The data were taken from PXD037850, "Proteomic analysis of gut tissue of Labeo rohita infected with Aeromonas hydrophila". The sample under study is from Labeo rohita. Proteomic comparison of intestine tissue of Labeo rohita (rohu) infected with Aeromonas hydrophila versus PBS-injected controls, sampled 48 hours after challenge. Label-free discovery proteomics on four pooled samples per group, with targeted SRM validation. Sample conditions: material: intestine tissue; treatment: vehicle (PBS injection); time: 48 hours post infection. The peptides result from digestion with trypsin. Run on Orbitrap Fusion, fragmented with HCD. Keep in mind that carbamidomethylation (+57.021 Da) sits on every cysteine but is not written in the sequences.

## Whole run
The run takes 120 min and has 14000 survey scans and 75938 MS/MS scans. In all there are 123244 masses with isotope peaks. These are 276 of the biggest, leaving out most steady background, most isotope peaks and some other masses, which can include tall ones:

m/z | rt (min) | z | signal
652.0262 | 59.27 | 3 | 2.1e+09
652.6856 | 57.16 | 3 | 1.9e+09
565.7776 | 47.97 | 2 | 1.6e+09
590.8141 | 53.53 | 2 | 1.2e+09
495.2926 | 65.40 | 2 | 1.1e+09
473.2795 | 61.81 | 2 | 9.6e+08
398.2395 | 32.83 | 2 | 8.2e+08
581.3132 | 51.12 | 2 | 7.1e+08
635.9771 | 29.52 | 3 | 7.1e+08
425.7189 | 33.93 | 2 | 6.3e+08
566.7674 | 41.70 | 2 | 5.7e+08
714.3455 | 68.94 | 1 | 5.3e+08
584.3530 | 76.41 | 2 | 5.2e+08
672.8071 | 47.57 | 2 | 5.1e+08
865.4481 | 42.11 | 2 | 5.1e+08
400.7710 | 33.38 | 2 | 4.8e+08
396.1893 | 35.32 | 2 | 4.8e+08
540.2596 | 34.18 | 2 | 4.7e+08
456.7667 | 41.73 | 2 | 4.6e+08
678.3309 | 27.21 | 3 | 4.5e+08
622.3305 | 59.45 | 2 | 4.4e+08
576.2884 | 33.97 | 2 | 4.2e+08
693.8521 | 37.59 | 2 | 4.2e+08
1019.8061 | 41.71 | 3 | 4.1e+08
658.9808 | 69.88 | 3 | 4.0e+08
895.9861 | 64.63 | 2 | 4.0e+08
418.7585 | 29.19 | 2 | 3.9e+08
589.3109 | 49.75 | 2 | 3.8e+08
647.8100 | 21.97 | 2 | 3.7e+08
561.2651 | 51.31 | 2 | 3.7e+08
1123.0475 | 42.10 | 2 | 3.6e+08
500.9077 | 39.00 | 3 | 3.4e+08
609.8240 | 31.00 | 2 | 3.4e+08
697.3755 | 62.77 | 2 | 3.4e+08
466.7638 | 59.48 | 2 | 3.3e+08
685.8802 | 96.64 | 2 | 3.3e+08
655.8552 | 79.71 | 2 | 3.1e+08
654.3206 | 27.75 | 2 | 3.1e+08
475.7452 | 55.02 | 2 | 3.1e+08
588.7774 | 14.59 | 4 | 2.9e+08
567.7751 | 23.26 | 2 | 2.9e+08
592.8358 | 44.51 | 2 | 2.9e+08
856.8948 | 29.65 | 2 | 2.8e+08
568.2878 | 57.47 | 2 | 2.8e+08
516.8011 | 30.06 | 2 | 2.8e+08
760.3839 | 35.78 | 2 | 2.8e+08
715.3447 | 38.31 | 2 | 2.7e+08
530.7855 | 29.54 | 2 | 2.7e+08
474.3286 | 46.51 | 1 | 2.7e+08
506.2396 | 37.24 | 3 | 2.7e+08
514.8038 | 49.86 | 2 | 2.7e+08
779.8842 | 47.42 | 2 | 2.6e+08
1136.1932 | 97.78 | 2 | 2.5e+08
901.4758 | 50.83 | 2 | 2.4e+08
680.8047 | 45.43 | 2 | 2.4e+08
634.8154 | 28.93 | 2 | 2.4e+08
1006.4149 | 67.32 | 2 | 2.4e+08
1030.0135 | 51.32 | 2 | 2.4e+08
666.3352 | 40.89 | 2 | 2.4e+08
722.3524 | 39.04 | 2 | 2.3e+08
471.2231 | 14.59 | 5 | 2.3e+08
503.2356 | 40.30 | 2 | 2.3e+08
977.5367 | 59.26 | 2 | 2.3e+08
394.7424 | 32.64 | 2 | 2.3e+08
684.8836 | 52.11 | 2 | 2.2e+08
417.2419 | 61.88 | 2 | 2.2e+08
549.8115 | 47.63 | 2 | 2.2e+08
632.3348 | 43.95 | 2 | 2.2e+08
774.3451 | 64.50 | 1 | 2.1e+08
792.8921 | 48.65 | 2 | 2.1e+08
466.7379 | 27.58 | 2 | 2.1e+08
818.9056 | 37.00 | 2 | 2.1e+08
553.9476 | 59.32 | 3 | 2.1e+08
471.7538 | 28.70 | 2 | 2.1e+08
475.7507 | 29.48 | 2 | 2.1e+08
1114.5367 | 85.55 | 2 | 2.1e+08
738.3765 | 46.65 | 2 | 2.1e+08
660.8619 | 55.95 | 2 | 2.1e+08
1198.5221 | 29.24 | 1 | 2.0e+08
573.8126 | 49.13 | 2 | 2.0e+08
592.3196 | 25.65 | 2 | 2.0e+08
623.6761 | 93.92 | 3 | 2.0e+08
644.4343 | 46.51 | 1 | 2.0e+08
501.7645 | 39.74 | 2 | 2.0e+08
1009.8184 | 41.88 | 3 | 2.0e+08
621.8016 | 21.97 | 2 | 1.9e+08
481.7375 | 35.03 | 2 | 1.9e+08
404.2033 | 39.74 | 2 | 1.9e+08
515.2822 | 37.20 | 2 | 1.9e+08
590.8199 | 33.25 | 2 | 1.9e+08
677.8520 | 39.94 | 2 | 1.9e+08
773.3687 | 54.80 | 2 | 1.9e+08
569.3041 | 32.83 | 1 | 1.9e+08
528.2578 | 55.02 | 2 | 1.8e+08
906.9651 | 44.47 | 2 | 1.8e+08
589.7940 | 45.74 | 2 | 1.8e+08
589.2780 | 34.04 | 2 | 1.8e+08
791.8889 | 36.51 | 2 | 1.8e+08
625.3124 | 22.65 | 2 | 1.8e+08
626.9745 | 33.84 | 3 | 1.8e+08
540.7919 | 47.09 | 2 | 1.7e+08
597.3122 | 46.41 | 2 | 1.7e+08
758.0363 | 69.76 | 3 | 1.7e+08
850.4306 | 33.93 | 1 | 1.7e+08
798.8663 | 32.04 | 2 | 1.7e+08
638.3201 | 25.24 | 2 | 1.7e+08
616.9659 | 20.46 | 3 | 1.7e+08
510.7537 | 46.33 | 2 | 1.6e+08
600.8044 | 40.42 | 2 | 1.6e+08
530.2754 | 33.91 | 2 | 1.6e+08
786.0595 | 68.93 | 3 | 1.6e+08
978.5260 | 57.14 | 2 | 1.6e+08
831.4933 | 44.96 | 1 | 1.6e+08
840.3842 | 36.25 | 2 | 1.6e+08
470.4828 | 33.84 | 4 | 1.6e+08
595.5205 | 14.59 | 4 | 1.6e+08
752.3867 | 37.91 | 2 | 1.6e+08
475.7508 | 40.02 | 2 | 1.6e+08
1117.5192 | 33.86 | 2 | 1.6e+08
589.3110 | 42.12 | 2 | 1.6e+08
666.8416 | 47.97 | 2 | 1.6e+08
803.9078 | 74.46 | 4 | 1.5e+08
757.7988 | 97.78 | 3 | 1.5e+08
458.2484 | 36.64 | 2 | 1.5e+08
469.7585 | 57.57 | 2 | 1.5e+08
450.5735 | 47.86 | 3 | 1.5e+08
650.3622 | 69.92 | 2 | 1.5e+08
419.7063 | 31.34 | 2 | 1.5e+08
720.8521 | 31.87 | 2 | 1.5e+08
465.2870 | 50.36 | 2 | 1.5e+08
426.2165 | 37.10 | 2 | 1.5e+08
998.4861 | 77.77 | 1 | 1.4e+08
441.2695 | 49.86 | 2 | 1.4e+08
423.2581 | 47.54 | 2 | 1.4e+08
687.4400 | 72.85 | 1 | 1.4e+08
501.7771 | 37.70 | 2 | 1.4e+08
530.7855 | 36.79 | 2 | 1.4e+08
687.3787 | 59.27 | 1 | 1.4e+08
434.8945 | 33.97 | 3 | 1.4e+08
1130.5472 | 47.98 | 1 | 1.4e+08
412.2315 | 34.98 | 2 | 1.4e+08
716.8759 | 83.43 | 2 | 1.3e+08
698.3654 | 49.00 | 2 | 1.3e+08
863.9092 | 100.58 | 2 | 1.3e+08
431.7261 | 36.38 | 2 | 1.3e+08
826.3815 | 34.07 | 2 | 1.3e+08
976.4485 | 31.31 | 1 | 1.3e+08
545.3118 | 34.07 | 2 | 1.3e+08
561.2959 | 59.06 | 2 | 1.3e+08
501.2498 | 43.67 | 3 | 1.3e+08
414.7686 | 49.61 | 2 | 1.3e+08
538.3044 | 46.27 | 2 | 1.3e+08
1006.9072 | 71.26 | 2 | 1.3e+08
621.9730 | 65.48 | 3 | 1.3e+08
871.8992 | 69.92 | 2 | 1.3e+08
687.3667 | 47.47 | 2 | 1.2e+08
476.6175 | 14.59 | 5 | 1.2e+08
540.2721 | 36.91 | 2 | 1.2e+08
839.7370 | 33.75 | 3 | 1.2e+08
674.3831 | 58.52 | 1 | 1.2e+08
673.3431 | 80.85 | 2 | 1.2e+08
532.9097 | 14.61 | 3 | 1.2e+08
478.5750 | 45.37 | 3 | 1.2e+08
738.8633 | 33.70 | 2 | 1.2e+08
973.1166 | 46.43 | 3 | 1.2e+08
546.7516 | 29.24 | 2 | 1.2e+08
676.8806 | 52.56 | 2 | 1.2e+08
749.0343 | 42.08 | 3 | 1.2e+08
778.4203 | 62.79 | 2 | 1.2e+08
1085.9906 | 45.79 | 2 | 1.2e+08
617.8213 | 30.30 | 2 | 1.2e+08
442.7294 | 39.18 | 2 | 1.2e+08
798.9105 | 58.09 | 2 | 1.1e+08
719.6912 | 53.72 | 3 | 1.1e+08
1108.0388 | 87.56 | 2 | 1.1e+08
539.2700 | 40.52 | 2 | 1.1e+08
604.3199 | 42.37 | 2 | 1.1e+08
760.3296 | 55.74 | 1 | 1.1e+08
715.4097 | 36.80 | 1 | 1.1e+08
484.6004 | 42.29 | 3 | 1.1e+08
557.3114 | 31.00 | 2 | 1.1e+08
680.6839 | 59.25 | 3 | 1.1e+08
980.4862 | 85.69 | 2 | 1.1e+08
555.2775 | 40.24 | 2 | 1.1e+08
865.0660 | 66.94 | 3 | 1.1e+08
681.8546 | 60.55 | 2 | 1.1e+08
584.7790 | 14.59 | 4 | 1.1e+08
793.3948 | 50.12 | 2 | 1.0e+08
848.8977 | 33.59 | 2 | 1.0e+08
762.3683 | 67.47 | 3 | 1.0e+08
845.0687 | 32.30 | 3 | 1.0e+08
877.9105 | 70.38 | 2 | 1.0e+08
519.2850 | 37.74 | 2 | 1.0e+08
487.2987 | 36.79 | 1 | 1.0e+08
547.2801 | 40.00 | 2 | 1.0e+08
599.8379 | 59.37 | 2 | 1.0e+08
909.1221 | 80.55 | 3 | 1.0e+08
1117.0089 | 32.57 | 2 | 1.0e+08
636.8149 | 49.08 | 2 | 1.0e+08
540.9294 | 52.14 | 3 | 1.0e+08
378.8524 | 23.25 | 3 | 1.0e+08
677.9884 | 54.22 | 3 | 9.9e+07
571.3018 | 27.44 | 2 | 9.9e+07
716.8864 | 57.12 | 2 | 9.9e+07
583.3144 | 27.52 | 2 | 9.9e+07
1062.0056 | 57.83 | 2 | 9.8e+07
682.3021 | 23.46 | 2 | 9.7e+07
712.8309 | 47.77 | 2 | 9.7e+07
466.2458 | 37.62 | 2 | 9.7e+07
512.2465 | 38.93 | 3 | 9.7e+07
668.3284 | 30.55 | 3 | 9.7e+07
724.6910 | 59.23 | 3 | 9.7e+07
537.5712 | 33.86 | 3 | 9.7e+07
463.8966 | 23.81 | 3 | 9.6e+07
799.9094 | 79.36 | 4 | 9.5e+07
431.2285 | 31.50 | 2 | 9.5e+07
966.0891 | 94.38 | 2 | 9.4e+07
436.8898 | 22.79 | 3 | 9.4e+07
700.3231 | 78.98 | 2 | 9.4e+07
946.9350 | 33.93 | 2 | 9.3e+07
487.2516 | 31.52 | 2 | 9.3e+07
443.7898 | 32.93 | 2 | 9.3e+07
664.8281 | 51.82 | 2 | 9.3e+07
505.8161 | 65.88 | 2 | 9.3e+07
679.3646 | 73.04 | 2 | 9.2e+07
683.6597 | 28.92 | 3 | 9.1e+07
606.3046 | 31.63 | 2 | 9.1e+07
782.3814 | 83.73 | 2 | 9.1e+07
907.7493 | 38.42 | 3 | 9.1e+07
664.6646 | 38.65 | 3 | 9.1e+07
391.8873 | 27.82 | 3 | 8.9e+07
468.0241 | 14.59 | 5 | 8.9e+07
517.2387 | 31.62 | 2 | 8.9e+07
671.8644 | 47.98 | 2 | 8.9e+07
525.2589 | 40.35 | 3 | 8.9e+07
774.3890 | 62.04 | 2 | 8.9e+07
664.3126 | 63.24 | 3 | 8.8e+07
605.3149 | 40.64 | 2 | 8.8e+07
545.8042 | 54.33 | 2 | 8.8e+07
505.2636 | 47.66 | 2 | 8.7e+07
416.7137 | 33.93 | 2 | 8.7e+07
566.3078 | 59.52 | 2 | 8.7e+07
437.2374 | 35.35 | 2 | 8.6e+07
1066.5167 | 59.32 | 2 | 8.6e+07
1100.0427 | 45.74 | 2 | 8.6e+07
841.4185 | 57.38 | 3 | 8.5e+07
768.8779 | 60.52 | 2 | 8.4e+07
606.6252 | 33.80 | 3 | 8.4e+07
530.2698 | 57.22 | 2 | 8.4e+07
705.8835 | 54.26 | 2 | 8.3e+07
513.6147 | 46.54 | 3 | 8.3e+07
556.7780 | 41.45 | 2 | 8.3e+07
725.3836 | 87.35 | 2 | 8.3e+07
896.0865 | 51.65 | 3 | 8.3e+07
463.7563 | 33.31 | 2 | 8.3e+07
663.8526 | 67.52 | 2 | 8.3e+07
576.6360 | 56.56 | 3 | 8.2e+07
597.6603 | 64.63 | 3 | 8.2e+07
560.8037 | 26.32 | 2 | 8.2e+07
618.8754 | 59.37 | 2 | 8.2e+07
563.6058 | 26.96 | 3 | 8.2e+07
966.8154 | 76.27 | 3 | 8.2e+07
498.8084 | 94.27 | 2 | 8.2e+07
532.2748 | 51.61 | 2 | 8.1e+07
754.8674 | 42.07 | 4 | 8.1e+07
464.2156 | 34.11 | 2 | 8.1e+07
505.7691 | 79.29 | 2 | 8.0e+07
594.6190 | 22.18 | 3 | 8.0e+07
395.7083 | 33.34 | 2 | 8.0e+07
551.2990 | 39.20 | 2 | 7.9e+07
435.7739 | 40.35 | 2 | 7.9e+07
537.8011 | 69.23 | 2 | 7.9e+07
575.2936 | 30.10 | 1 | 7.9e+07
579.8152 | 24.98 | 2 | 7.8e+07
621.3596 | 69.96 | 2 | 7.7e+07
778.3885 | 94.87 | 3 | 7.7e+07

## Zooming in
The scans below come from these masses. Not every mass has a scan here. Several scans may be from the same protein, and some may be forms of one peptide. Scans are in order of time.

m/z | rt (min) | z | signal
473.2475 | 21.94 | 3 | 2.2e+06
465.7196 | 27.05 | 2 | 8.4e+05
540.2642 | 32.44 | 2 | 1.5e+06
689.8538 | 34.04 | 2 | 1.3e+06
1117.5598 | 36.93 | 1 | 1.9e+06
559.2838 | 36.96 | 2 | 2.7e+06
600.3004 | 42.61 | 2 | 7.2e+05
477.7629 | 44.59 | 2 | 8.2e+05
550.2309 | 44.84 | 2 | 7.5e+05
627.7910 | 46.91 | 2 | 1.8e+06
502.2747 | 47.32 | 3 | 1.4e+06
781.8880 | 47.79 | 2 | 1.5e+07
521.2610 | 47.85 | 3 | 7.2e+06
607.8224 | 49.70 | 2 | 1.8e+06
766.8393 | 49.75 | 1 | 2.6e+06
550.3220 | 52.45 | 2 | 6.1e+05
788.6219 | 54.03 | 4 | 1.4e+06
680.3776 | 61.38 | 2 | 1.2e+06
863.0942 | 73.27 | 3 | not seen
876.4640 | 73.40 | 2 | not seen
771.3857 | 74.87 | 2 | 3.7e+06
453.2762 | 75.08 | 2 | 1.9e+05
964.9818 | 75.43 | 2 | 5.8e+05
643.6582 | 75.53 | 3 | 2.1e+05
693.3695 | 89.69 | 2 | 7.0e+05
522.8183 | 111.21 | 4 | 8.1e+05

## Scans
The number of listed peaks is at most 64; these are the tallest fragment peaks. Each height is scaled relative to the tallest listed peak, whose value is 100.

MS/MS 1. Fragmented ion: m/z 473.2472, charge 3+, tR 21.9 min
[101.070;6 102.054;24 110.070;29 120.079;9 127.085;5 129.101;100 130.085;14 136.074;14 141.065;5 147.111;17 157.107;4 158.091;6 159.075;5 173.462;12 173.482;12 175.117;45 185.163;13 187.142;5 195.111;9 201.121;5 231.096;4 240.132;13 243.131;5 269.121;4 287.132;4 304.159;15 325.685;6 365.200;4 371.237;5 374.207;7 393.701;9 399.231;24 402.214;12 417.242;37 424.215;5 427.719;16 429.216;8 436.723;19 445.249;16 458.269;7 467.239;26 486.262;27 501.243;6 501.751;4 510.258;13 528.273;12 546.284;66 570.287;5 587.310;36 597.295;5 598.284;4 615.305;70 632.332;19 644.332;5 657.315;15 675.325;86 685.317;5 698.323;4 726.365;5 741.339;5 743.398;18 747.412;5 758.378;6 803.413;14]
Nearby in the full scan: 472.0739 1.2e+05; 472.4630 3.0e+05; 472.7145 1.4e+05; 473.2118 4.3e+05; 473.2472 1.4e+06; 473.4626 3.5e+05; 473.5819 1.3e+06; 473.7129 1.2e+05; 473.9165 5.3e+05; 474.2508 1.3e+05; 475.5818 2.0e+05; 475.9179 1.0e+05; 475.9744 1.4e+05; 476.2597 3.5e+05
Top hit: RLESEKEELER [99%]
Protein: POF1B-like isoform X2 (ROHU_030507, A0A498LZW9)
Peak assignments: y_1 175.117, y_2 304.159, y_3 417.242, y_4 546.284, y_5 675.325, y_6 803.413, y_6++ 402.214, b_3 399.231, b_4 486.262, b_5 615.305, b_6 743.398, b_7++ 436.723, b_8++ 501.243, y_1-H2O 157.107, y_1-NH3 158.091, y_2-NH3 287.132, y_4-H2O 528.273, y_5-H2O 657.315, y_6-NH3++ 393.701, b_2-NH3++ 127.085, b_5-H2O 597.295, b_5-NH3 598.284, b_6-NH3 726.365, b_7-H2O++ 427.719, a_3 371.237, a_4 458.269, a_5 587.310, p-H2O+++ 467.239, int(LE) 243.131, imm E 102.054

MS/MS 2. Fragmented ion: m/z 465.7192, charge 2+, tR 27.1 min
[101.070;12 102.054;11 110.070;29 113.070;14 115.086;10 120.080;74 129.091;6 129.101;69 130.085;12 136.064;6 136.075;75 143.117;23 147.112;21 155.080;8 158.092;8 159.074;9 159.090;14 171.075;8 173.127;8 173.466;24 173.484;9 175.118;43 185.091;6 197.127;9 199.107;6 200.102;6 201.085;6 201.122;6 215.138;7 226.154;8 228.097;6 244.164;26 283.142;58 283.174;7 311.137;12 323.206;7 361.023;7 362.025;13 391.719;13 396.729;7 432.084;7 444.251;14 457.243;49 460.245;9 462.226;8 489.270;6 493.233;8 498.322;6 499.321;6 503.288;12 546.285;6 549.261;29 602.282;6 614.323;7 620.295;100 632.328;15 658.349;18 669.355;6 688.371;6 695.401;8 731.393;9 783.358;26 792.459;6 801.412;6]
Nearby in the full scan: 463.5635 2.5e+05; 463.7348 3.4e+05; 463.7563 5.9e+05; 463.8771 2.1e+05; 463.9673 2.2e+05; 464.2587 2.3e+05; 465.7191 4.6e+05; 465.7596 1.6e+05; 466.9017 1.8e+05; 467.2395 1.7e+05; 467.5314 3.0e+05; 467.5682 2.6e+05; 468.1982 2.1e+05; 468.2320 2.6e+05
Top hit: FYASTGER [90%]
Protein: Dysferlin (H4Q32_001697, A0ABQ8MJ06)
Peak assignments: y_1 175.118, y_4 462.226, y_5 549.261, y_6 620.295, y_7 783.358, b_2 311.137, y_1-NH3 158.092, y_6-H2O 602.282, a_2 283.142, int(AS) 159.074, imm E 102.054, imm F 120.080, imm Y 136.075

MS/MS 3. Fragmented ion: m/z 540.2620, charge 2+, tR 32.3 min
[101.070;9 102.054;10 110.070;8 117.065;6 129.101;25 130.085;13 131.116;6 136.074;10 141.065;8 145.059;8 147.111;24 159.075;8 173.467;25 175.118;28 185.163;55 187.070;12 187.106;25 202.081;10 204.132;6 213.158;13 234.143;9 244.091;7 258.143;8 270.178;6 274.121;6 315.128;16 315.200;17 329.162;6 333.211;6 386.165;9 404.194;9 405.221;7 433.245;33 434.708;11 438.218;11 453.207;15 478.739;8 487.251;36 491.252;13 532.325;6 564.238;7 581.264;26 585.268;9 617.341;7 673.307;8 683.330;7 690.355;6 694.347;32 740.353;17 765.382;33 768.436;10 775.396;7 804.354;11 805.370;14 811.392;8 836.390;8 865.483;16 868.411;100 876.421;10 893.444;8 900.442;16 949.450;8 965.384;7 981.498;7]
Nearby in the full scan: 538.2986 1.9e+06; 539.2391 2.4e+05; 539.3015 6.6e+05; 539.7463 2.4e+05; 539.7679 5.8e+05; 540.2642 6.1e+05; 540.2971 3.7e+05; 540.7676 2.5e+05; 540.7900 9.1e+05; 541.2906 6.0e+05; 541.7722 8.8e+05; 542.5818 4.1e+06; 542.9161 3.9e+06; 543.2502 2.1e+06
Top hit: ADQALQYDR [99%]
Protein: POF1B-like isoform X2 (ROHU_030507, A0A498LZW9)
Peak assignments: y_1 175.118, y_3 453.207, y_4 581.264, y_5 694.347, y_6 765.382, y_7 893.444, b_2 187.070, b_3 315.128, b_4 386.165, y_4-NH3 564.238, y_7-NH3 876.421, y_7-H2O++ 438.218, a_2 159.075, imm Q 101.070, imm Y 136.074
Probably co-isolated: VIGAGNAWHR [z=2] - b_2 213.158, b_3 270.178, y_5 683.330, y_6 740.353, y_7 811.392, y_8 868.411, y_9 981.498

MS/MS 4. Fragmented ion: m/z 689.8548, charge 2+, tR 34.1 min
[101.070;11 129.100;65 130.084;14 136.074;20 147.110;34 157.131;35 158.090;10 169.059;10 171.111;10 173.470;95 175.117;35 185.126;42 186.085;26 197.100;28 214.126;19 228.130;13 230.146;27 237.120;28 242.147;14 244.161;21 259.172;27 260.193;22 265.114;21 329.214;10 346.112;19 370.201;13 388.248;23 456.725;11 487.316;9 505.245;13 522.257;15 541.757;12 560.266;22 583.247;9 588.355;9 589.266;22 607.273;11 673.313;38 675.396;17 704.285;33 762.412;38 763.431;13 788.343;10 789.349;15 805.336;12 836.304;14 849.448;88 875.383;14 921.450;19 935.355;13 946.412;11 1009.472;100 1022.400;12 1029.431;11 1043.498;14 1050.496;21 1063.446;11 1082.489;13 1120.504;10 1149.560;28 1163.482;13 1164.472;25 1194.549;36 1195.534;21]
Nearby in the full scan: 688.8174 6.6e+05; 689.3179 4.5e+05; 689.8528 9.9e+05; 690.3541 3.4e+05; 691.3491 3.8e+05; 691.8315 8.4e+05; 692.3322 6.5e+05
Top hit: LAGQCSSSTVQIK [99%]
Protein: POF1B-like isoform X2 (ROHU_030507, A0A498LZW9)
Peak assignments: y_1 147.110, y_2 260.193, y_3 388.248, y_4 487.316, y_6 675.396, y_8 849.448, y_9 1009.472, y_9++ 505.245, y_11 1194.549, b_2 185.126, b_3 242.147, b_4 370.201, b_7 704.285, y_1-H2O 129.100, y_1-NH3 130.084, y_10-NH3 1120.504, y_10-H2O++ 560.266, y_11-NH3++ 589.266, a_2 157.131, imm Q 101.070

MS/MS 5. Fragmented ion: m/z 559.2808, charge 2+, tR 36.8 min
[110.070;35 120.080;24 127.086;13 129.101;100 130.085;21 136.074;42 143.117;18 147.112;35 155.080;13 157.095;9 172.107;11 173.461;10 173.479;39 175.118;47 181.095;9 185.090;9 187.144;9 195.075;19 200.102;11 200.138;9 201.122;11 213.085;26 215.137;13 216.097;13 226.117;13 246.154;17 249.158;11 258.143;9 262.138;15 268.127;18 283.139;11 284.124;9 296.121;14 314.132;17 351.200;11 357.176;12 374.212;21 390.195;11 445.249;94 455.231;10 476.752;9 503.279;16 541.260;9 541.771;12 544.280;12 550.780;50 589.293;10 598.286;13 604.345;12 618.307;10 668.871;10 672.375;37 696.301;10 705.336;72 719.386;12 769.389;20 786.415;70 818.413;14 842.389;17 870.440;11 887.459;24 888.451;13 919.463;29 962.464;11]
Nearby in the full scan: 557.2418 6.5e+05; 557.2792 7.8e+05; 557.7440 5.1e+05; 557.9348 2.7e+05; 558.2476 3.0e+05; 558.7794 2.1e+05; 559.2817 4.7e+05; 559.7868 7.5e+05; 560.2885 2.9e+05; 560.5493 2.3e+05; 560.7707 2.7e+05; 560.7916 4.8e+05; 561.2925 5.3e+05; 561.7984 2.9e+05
Top hit: [+42.0106]-STTNNIAQAR [90%]
Protein: Guanine nucleotide-binding protein subunit gamma (H4Q32_004277, A0ABQ8MY00)
Peak assignments: y_1 175.118, y_2 246.154, y_3 374.212, y_4 445.249, y_6 672.375, y_7 786.415, y_8 887.459, y_7-NH3 769.389, y_8-NH3 870.440, b_2-H2O 213.085, b_3-H2O 314.132

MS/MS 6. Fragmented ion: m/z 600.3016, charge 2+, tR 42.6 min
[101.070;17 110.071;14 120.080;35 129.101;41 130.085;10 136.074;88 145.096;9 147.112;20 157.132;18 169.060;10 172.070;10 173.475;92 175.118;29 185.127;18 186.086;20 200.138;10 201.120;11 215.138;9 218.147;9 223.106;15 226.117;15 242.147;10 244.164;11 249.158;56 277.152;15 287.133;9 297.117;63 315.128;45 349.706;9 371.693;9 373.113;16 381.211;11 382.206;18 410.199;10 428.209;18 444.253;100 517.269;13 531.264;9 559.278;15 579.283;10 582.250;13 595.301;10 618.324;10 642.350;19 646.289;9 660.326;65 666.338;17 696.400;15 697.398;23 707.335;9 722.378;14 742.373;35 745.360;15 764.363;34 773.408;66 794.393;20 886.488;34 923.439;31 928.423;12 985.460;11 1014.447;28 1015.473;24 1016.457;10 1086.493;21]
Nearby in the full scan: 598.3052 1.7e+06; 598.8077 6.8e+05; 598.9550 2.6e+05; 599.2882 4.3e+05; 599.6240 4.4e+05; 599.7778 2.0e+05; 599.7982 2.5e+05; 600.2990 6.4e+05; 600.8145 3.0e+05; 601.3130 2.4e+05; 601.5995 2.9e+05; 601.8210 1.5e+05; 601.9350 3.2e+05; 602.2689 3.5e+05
Top hit: LYEQADVYAK [99%]
Protein: Exocyst complex component Sec8 (ROHU_026571, A0A498MEI4)
Peak assignments: y_1 147.112, y_2 218.147, y_3 381.211, y_5 595.301, y_6 666.338, y_7 794.393, y_8 923.439, y_9 1086.493, b_2 277.152, y_1-H2O 129.101, y_1-NH3 130.085, y_2-H2O 200.138, y_2-NH3 201.120, a_2 249.158, int(QAD) 315.128, imm Q 101.070, imm Y 136.074

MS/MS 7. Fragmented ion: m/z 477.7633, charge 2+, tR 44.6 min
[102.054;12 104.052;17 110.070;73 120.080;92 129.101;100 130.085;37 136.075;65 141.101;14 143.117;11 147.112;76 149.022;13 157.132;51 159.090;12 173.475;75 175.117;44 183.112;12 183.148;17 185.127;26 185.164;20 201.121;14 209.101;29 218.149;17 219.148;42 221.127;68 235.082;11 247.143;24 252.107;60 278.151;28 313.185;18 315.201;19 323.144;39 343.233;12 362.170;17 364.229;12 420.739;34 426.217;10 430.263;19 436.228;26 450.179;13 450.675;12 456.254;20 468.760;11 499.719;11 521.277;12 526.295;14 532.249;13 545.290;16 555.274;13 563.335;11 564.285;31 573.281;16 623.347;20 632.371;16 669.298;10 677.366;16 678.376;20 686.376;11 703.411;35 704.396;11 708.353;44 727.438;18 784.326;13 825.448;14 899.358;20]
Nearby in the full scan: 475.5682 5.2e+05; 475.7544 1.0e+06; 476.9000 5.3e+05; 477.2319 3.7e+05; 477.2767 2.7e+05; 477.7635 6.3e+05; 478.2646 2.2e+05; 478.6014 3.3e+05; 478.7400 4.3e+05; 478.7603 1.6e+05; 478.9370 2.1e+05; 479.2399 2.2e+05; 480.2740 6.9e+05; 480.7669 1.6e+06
Top hit: [+43.0058]-AHAIQIMK [80%]
Protein: 60S ribosomal protein L18a (ROHU_020228, A0A498LIH2), if the peptide is right
Peak assignments: y_1 147.112, y_2 278.151, y_5 632.371, y_6 703.411, y_7++ 420.739, b_2 252.107, b_3 323.144, b_4 436.228, b_5 564.285, b_6 677.366, y_1-H2O 129.101, y_1-NH3 130.085, int(AIQ) 313.185, imm M 104.052, imm H 110.070

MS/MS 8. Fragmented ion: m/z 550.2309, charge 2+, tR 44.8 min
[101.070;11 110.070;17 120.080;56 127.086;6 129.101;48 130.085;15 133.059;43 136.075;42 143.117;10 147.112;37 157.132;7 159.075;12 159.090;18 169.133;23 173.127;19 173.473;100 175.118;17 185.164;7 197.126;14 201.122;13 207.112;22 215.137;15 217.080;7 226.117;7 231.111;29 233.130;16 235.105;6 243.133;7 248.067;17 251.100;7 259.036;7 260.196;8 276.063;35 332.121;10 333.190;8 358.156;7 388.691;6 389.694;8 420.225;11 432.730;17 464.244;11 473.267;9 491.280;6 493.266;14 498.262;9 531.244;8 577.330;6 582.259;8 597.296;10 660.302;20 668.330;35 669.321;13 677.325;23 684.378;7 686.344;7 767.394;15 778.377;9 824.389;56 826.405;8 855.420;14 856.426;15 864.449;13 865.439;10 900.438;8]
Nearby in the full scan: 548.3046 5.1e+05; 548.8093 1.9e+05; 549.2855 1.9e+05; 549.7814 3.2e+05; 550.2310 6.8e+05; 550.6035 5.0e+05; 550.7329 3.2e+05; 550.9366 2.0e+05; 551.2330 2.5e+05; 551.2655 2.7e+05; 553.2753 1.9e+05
Top hit: DCFQECLK [99%]
Protein: isoleucine--tRNA ligase (ROHU_016585, A0A498NJ41)
Peak assignments: y_1 147.112, y_2 260.196, y_3 420.225, y_5 677.325, y_6 824.389, b_2 276.063, y_1-H2O 129.101, y_1-NH3 130.085, y_5-NH3 660.302, a_2 248.067, imm Q 101.070, imm F 120.080

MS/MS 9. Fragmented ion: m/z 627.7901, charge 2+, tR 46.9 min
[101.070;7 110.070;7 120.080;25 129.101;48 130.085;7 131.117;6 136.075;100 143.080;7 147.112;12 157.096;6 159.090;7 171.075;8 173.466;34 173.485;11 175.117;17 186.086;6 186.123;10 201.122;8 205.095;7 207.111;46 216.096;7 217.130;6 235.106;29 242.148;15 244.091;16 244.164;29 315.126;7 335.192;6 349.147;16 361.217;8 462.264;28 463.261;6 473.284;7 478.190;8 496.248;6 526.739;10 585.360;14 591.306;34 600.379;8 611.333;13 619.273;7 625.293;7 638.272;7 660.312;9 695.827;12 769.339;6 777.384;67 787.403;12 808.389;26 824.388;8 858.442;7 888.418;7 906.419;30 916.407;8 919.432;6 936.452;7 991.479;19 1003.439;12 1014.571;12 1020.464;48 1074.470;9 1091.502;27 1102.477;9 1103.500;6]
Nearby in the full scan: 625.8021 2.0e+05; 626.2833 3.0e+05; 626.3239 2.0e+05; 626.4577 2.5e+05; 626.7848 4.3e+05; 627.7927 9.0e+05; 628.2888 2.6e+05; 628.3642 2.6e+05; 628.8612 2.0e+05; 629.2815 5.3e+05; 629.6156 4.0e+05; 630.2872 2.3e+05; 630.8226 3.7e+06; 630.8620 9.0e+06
Top hit: YANEWETSVR [99%]
Protein: isoleucine--tRNA ligase (ROHU_016585, A0A498NJ41)
Peak assignments: y_1 175.117, y_3 361.217, y_4 462.264, y_5 591.306, y_6 777.384, y_7 906.419, y_8 1020.464, y_9 1091.502, b_2 235.106, b_3 349.147, b_4 478.190, y_7-H2O 888.418, y_8-NH3 1003.439, y_9-NH3 1074.470, a_2 207.111, p-NH3++ 619.273, int(AN) 186.086, int(NE-CO) 216.096, int(NE) 244.091, int(ANE) 315.126, imm Y 136.075, imm W 159.090

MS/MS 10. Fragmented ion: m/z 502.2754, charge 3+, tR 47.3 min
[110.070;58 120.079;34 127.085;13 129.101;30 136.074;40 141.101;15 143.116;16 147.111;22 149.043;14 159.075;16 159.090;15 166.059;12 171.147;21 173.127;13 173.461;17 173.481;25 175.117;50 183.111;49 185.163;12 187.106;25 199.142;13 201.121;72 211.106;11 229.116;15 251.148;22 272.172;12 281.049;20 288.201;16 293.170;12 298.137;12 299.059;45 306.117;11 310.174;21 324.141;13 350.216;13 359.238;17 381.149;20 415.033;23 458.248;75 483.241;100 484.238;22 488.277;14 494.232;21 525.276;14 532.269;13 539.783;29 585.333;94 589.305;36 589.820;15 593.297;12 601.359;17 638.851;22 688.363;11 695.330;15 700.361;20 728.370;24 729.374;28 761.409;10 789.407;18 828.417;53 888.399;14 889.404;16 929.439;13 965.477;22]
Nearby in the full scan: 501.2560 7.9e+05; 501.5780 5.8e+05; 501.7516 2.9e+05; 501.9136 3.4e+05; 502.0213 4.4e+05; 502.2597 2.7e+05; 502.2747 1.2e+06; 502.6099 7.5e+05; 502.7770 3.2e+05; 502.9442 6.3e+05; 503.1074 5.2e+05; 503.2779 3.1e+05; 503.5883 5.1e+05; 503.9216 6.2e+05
Top hit: EVVVIHQDPEALR [99%]
Protein: isoleucine--tRNA ligase (ROHU_016585, A0A498NJ41)
Peak assignments: y_1 175.117, y_2 288.201, y_3 359.238, y_4 488.277, y_5 585.333, y_5++ 293.170, y_6 700.361, y_7 828.417, y_8 965.477, y_8++ 483.241, y_9++ 539.783, y_11++ 638.851, b_2 229.116, b_2-H2O 211.106, b_3-H2O 310.174, a_2 201.121, int(PEA) 298.137, int(VIH) 350.216, int(HQD) 381.149, int(IHQD) 494.232, imm H 110.070

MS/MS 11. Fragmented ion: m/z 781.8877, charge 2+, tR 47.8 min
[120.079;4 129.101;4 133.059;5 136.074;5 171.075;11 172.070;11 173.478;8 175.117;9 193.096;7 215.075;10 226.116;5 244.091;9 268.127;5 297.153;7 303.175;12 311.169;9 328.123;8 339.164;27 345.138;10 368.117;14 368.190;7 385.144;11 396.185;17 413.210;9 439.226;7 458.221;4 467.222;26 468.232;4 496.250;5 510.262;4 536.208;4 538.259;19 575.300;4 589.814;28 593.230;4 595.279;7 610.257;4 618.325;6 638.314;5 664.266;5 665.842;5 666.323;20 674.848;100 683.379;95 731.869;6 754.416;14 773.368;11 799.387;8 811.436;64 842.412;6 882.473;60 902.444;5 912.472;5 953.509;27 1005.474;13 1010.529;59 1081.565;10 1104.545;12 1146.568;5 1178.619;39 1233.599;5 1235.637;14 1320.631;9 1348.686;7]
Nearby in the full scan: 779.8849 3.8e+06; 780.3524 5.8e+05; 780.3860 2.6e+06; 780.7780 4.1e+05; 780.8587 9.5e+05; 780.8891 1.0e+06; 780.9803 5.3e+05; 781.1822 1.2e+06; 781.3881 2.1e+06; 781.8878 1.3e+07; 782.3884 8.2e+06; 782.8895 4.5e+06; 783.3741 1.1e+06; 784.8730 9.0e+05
Top hit: ASGEIVYCGLVHEK as its M+1 isotope [75%]
Protein: 60S ribosomal protein L18a (ROHU_020228, A0A498LIH2), if the peptide is right
Peak assignments: y_3 413.210, y_7 842.412, y_8 1005.474, y_9 1104.545, b_4 345.138, b_5 458.221, y_1-H2O 129.101, y_3-NH3 396.185, imm Y 136.074

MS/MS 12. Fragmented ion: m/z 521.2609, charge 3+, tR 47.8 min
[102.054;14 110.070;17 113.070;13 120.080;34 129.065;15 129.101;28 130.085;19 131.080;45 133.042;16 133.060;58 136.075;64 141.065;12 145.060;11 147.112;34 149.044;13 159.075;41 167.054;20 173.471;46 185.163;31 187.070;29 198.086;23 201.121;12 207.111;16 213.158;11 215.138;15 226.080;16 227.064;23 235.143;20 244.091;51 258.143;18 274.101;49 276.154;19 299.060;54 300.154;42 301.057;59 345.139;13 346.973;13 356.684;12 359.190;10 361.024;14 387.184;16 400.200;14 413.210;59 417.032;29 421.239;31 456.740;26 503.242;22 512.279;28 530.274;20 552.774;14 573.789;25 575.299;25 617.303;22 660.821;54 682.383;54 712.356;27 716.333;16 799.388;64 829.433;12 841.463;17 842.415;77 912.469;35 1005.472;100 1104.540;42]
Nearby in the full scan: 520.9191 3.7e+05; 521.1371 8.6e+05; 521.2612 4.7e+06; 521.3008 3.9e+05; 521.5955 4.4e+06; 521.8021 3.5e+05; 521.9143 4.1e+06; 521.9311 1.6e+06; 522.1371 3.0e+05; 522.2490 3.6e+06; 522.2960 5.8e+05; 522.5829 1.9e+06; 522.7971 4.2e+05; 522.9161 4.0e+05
Top hit: ASGEIVYCGLVHEK [99%]
Protein: 60S ribosomal protein L18a (ROHU_020228, A0A498LIH2)
Peak assignments: y_1 147.112, y_2 276.154, y_3 413.210, y_3++ 207.111, y_4 512.279, y_6 682.383, y_7 842.415, y_8 1005.472, y_8++ 503.242, y_9 1104.540, y_9++ 552.774, b_2 159.075, b_4 345.139, y_1-H2O 129.101, y_1-NH3 130.085, y_2-H2O 258.143, b_2-H2O 141.065, b_3-H2O 198.086, a_2 131.080, int(SGE) 274.101, int(GEI) 300.154, int(SGEI) 387.184, imm E 102.054, imm H 110.070, imm C(cam) 133.042, imm Y 136.075

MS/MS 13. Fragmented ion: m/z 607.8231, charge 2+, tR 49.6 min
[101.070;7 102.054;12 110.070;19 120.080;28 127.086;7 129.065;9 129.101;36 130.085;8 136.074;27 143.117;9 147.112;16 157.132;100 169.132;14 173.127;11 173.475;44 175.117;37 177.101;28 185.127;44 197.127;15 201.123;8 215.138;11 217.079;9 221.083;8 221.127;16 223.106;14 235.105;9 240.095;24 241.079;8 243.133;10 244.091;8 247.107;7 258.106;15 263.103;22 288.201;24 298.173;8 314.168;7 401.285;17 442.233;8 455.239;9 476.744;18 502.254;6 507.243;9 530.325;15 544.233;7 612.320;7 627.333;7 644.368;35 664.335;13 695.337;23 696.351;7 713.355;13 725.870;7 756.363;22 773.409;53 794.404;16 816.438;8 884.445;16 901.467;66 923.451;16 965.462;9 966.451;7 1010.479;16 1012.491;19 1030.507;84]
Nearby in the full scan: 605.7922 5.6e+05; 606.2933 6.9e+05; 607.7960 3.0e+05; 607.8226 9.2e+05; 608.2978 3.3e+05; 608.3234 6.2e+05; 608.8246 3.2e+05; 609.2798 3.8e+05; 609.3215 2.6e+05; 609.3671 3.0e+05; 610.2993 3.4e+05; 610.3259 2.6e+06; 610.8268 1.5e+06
Top hit: ALEQENELLR [99%]
Protein: POF1B-like isoform X2 (ROHU_030507, A0A498LZW9)
Peak assignments: y_1 175.117, y_2 288.201, y_3 401.285, y_4 530.325, y_5 644.368, y_6 773.409, y_7 901.467, y_8 1030.507, b_2 185.127, b_3 314.168, y_7-NH3 884.445, y_8-H2O 1012.491, y_8-NH3++ 507.243, a_2 157.132, int(LE-CO) 215.138, int(EQ-H2O) 240.095, int(LE) 243.133, int(EN) 244.091, int(EQ) 258.106, imm Q 101.070, imm E 102.054

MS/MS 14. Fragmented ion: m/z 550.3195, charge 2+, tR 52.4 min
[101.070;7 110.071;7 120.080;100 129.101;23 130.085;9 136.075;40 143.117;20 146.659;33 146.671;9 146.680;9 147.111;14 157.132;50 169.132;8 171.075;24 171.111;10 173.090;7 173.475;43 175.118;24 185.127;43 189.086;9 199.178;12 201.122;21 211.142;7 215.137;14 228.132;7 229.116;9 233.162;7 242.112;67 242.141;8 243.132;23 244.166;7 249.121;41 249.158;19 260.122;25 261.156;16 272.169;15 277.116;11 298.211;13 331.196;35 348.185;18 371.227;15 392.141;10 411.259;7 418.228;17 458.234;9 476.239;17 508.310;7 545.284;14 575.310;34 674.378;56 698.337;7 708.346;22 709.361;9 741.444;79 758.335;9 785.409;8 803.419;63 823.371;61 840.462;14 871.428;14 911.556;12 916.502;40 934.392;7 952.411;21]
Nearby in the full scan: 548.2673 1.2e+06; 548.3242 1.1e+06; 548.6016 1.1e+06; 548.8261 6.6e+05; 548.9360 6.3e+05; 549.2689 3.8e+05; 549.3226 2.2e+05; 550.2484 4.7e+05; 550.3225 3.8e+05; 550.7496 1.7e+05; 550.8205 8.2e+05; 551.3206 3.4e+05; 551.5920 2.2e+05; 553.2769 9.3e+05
Top hit: STAVPLLSPSK [85%]
Protein: Complement C4-like protein (ROHU_005727, A0A498N2E2)
Peak assignments: y_1 147.111, y_3 331.196, y_4 418.228, y_7 741.444, y_7++ 371.227, y_9 911.556, b_2 189.086, b_3 260.122, y_1-H2O 129.101, y_1-NH3 130.085, b_2-H2O 171.075, b_3-H2O 242.112, int(PLLS) 411.259, int(PLLSP) 508.310
Probably co-isolated: FEDYCIPR [z=2] - y_1 175.118, y_2 272.169, b_2 277.116, b_3 392.141, y_4 545.284, y_5 708.346, y_6 823.371, y_7 952.411

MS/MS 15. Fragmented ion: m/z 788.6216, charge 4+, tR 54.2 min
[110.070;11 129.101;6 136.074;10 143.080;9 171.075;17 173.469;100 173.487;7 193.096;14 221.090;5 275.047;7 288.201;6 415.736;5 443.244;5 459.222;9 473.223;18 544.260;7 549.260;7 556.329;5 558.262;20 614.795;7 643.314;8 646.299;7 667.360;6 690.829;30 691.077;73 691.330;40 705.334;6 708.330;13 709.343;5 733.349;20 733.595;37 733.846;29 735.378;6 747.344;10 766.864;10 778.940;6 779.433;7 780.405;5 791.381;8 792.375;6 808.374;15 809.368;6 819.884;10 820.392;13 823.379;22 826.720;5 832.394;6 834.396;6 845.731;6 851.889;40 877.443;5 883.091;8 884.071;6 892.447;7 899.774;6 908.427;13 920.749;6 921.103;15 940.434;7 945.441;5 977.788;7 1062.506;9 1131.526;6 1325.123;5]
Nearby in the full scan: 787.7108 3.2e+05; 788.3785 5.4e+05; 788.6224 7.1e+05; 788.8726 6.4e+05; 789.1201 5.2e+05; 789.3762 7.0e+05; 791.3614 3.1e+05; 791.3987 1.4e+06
Top hit: no reliable match

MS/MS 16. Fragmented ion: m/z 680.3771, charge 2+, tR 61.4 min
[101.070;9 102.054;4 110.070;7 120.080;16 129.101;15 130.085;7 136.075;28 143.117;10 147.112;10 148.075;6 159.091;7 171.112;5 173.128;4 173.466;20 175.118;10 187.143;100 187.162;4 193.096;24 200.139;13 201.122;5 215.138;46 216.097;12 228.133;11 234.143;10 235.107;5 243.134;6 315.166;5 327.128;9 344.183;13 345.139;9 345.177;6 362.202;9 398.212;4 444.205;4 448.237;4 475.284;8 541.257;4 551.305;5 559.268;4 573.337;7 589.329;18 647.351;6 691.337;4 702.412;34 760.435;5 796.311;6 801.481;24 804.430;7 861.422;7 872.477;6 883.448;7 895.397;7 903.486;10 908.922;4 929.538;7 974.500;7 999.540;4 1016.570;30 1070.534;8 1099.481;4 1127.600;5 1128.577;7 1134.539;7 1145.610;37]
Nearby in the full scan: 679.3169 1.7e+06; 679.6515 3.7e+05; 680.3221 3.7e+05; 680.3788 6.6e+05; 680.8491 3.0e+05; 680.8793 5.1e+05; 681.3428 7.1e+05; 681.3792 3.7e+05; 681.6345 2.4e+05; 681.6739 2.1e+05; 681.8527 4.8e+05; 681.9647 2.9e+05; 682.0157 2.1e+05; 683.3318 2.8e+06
Top hit: TLESQVLNLQSK [99%]
Protein: POF1B-like isoform X2 (ROHU_030507, A0A498LZW9)
Peak assignments: y_1 147.112, y_2 234.143, y_3 362.202, y_4 475.284, y_5 589.329, y_6 702.412, y_7 801.481, y_8 929.538, y_9 1016.570, y_10 1145.610, b_2 215.138, b_3 344.183, b_5 559.268, y_1-H2O 129.101, y_1-NH3 130.085, y_3-NH3 345.177, y_9-NH3 999.540, y_10-H2O 1127.600, y_10-NH3 1128.577, b_5-H2O 541.257, a_2 187.143, int(QV-CO) 200.139, int(SQ) 216.097, int(QV) 228.133, int(LE) 243.134, int(SQV) 315.166, int(ESQ-H2O) 327.128, int(ESQ) 345.139, int(ESQV) 444.205, imm Q 101.070, imm E 102.054

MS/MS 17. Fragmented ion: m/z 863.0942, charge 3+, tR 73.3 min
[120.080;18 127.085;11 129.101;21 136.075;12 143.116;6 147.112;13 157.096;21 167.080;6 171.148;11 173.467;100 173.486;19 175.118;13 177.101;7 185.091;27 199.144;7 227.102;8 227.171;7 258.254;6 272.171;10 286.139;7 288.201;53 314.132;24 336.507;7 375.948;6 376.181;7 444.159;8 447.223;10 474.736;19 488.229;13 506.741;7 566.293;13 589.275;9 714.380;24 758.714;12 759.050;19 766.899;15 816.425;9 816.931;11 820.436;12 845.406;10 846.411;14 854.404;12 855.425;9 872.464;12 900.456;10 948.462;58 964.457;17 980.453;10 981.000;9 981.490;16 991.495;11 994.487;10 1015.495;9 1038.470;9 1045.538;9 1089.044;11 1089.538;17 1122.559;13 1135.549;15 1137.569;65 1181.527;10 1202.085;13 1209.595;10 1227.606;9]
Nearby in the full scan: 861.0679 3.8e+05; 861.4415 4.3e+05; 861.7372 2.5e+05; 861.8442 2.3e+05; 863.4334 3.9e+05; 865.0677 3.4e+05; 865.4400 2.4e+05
Top hit: SPEPSESELVETSSIREEVVDLR [90%]
Protein: POF1B-like isoform X2 (ROHU_030507, A0A498LZW9)
Peak assignments: y_1 175.118, y_2 288.201, y_13++ 766.899, y_14++ 816.425, y_17++ 981.000, y_19++ 1089.044, y_20++ 1137.569, y_20+++ 758.714, y_21++ 1202.085, b_2 185.091, b_3 314.132, b_2-H2O 167.080, a_2 157.096, a_3 286.139, y_20+++ M+1 759.050, y_14++ M+1 816.931, y_19++ M+1 1089.538

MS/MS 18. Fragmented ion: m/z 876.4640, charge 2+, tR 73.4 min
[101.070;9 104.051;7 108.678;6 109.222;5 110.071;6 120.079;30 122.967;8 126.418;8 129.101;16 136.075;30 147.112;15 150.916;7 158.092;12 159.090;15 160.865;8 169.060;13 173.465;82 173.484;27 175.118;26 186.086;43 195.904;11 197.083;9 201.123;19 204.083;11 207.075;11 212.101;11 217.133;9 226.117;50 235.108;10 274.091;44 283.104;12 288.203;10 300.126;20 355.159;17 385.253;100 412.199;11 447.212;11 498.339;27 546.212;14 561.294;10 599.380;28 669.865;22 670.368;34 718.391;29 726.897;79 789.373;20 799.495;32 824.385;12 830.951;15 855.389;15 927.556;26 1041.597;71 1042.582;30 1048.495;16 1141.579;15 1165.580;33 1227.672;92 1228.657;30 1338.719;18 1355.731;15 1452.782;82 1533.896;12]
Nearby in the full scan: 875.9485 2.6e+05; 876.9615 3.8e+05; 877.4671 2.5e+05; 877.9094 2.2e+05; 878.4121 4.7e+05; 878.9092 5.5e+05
Top hit: NANPQWNQSLTLPIR [99%]
Protein: Dysferlin (H4Q32_001697, A0ABQ8MJ06)
Peak assignments: y_1 175.118, y_2 288.203, y_3 385.253, y_4 498.339, y_5 599.380, y_7 799.495, y_8 927.556, y_9 1041.597, y_10 1227.672, y_11 1355.731, y_12 1452.782, y_12++ 726.897, b_2 186.086, b_3 300.126, y_11-NH3 1338.719, y_11-NH3++ 669.865, y_12-NH3++ 718.391, b_2-NH3 169.060, b_3-NH3 283.104, a_2 158.092, int(SL) 201.123, int(NP) 212.101, int(PQ) 226.117, imm Q 101.070, imm W 159.090, y_11-NH3++ M+1 670.368

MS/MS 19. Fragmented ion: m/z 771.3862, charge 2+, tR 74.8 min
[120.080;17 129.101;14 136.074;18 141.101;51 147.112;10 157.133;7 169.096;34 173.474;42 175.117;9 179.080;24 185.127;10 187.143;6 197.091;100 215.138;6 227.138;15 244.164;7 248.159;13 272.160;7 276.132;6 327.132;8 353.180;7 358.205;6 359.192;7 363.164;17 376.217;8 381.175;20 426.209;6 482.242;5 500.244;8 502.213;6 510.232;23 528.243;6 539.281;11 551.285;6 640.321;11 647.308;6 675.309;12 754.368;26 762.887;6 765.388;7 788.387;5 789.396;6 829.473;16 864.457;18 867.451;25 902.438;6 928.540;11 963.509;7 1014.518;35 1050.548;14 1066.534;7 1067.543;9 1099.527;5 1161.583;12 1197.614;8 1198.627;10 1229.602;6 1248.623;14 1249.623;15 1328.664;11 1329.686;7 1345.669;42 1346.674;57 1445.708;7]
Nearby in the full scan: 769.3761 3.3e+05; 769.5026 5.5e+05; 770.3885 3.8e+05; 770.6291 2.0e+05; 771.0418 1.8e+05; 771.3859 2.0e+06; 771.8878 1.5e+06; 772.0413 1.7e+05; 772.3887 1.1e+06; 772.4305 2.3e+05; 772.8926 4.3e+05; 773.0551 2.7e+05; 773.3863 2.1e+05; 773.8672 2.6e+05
Top hit: ESGAFSVVVDNYVR [90%]
Protein: isoleucine--tRNA ligase (ROHU_016585, A0A498NJ41)
Peak assignments: y_1 175.117, y_4 551.285, y_6 765.388, y_7 864.457, y_8 963.509, y_9 1050.548, y_10 1197.614, b_4-H2O 327.132, imm F 120.080, imm Y 136.074, y_10 M+1 1198.627

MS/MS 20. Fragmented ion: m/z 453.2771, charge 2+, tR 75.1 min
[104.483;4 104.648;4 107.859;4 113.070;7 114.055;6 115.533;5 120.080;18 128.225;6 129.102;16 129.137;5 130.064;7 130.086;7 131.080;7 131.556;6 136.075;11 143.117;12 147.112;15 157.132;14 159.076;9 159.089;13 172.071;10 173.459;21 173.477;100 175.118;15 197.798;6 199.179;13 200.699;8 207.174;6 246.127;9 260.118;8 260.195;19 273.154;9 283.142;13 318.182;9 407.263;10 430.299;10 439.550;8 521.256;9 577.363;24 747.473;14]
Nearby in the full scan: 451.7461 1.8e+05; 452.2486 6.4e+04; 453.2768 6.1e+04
Top hit: ASGIFGLLK [90%]
Protein: Maestro heat-like repeat-containing protein family member 1 (H4Q32_017481, A0ABQ8LWX4)
Peak assignments: y_1 147.112, y_2 260.195, y_4 430.299, y_5 577.363, y_7 747.473, b_2 159.076, y_1-H2O 129.102, y_1-NH3 130.086, a_2 131.080, imm F 120.080

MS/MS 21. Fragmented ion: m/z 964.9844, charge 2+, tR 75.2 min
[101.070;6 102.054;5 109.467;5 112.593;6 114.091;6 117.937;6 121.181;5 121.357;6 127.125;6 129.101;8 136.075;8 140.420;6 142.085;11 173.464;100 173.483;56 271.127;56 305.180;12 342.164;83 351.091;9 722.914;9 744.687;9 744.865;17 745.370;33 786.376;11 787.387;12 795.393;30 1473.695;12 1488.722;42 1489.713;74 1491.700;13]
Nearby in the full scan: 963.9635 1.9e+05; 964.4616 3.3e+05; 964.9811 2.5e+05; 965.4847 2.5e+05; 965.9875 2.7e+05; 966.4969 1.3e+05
Top hit: [+42.0106]-VEAVPESIQFPKEEER [85%]
Protein: isoleucine--tRNA ligase (ROHU_016585, A0A498NJ41)
Peak assignments: y_6 787.387, y_12 1488.722, y_12++ 744.865, b_1 142.085, b_2 271.127, b_3 342.164, a_1 114.091, imm Q 101.070, imm E 102.054, y_12 M+1 1489.713

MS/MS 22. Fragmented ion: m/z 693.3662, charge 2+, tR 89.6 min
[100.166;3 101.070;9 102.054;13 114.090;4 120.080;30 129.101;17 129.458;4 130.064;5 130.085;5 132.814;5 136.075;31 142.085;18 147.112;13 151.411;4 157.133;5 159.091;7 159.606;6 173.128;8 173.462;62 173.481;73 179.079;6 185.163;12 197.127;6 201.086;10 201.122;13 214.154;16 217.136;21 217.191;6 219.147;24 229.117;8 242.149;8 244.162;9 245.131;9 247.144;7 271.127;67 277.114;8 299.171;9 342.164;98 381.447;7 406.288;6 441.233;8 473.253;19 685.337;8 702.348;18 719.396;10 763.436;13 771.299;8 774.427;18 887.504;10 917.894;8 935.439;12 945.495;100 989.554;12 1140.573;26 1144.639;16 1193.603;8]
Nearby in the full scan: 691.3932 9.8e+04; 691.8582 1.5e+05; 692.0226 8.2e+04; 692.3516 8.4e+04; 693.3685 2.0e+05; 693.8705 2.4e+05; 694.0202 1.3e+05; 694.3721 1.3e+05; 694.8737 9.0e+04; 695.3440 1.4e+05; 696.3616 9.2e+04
Relative to scan 21, the neutral mass is about 543.24 Da lighter. Recurring here: scan 21's b_1, b_2 and b_3. Shifted by that mass, divided by the ion's charge: that scan's y_12 to 945.495 (y_8 here), y_12++ to 473.253 (y_8++ here).
Top hit: [+42.0106]-VEAVPESIQFPK [99%]
Protein: isoleucine--tRNA ligase (ROHU_016585, A0A498NJ41)
Peak assignments: y_1 147.112, y_2 244.162, y_6 719.396, y_8 945.495, y_8++ 473.253, b_1 142.085, b_2 271.127, b_3 342.164, b_4 441.233, y_1-H2O 129.101, y_1-NH3 130.085, a_1 114.090, imm Q 101.070, imm E 102.054, imm F 120.080

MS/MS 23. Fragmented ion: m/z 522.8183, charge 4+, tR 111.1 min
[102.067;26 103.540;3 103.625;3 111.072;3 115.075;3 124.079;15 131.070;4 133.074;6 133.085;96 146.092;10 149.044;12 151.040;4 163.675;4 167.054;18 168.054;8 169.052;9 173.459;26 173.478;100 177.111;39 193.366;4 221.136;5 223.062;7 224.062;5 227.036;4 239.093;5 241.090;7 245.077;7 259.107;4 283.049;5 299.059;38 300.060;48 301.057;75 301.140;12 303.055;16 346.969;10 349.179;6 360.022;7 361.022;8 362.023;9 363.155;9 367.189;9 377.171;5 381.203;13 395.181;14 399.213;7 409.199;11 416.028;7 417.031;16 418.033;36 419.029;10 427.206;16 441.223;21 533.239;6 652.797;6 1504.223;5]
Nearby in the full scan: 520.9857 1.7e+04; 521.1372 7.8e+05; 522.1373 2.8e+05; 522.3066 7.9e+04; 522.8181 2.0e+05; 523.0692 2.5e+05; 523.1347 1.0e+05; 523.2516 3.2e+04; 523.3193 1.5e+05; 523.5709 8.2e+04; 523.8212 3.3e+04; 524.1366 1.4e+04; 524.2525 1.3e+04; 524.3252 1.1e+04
Top hit: unassigned

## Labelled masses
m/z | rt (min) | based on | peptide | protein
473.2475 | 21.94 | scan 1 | RLESEKEELER | POF1B-like isoform X2 (A0A498LZW9)
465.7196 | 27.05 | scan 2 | FYASTGER | Dysferlin (A0ABQ8MJ06)
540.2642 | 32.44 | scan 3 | ADQALQYDR | POF1B-like isoform X2 (A0A498LZW9)
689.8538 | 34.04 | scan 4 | LAGQCSSSTVQIK | POF1B-like isoform X2 (A0A498LZW9)
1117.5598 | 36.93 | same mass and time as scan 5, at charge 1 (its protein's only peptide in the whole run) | [+42.0106]-STTNNIAQAR | Guanine nucleotide-binding protein subunit gamma (A0ABQ8MY00) (rests on one peptide)
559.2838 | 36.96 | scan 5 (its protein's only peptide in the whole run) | [+42.0106]-STTNNIAQAR | Guanine nucleotide-binding protein subunit gamma (A0ABQ8MY00) (rests on one peptide)
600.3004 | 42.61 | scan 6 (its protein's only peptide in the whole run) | LYEQADVYAK | Exocyst complex component Sec8 (A0A498MEI4) (rests on one peptide)
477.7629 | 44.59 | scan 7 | [+43.0058]-AHAIQIMK (uncertain) | 60S ribosomal protein L18a (A0A498LIH2), if the peptide is right
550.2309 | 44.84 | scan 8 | DCFQECLK | isoleucine--tRNA ligase (A0A498NJ41)
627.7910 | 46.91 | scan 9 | YANEWETSVR | isoleucine--tRNA ligase (A0A498NJ41)
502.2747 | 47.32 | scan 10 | EVVVIHQDPEALR | isoleucine--tRNA ligase (A0A498NJ41)
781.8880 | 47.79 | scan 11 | ASGEIVYCGLVHEK as its M+1 isotope (uncertain) | 60S ribosomal protein L18a (A0A498LIH2), if the peptide is right
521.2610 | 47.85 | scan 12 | ASGEIVYCGLVHEK | 60S ribosomal protein L18a (A0A498LIH2)
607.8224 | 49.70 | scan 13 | ALEQENELLR | POF1B-like isoform X2 (A0A498LZW9)
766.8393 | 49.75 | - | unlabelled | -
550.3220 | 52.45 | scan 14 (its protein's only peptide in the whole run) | STAVPLLSPSK | Complement C4-like protein (A0A498N2E2) (rests on one peptide)
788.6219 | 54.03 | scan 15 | unlabelled | -
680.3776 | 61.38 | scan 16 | TLESQVLNLQSK | POF1B-like isoform X2 (A0A498LZW9)
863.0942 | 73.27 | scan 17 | SPEPSESELVETSSIREEVVDLR | POF1B-like isoform X2 (A0A498LZW9)
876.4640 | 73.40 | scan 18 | NANPQWNQSLTLPIR | Dysferlin (A0ABQ8MJ06)
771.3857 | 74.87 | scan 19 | ESGAFSVVVDNYVR | isoleucine--tRNA ligase (A0A498NJ41)
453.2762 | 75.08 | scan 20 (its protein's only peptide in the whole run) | ASGIFGLLK | Maestro heat-like repeat-containing protein family member 1 (A0ABQ8LWX4) (rests on one peptide)
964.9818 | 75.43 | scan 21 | [+42.0106]-VEAVPESIQFPKEEER | isoleucine--tRNA ligase (A0A498NJ41)
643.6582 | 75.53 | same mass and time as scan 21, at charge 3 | [+42.0106]-VEAVPESIQFPKEEER | isoleucine--tRNA ligase (A0A498NJ41)
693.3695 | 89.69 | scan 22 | [+42.0106]-VEAVPESIQFPK | isoleucine--tRNA ligase (A0A498NJ41)
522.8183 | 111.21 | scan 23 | unlabelled | -

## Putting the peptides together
- Scans 1, 3, 4, 13, 16 and 17: 6 peptides of POF1B-like isoform X2 (ROHU_030507, A0A498LZW9). These scans cover residues 139-161, 259-269, 275-283, 308-319, 336-345 and 348-360 of its 449 residues.
- Scans 2 and 18: 2 peptides of Dysferlin (H4Q32_001697, A0ABQ8MJ06). These scans cover residues 610-624 and 1717-1724 of its 2299 residues.
- Scans 8, 9, 10, 19, 21 and 22: 6 peptides of isoleucine--tRNA ligase (ROHU_016585, A0A498NJ41). These scans cover residues 2-17, 26-33, 127-136, 301-314 and 787-799 of its 875 residues.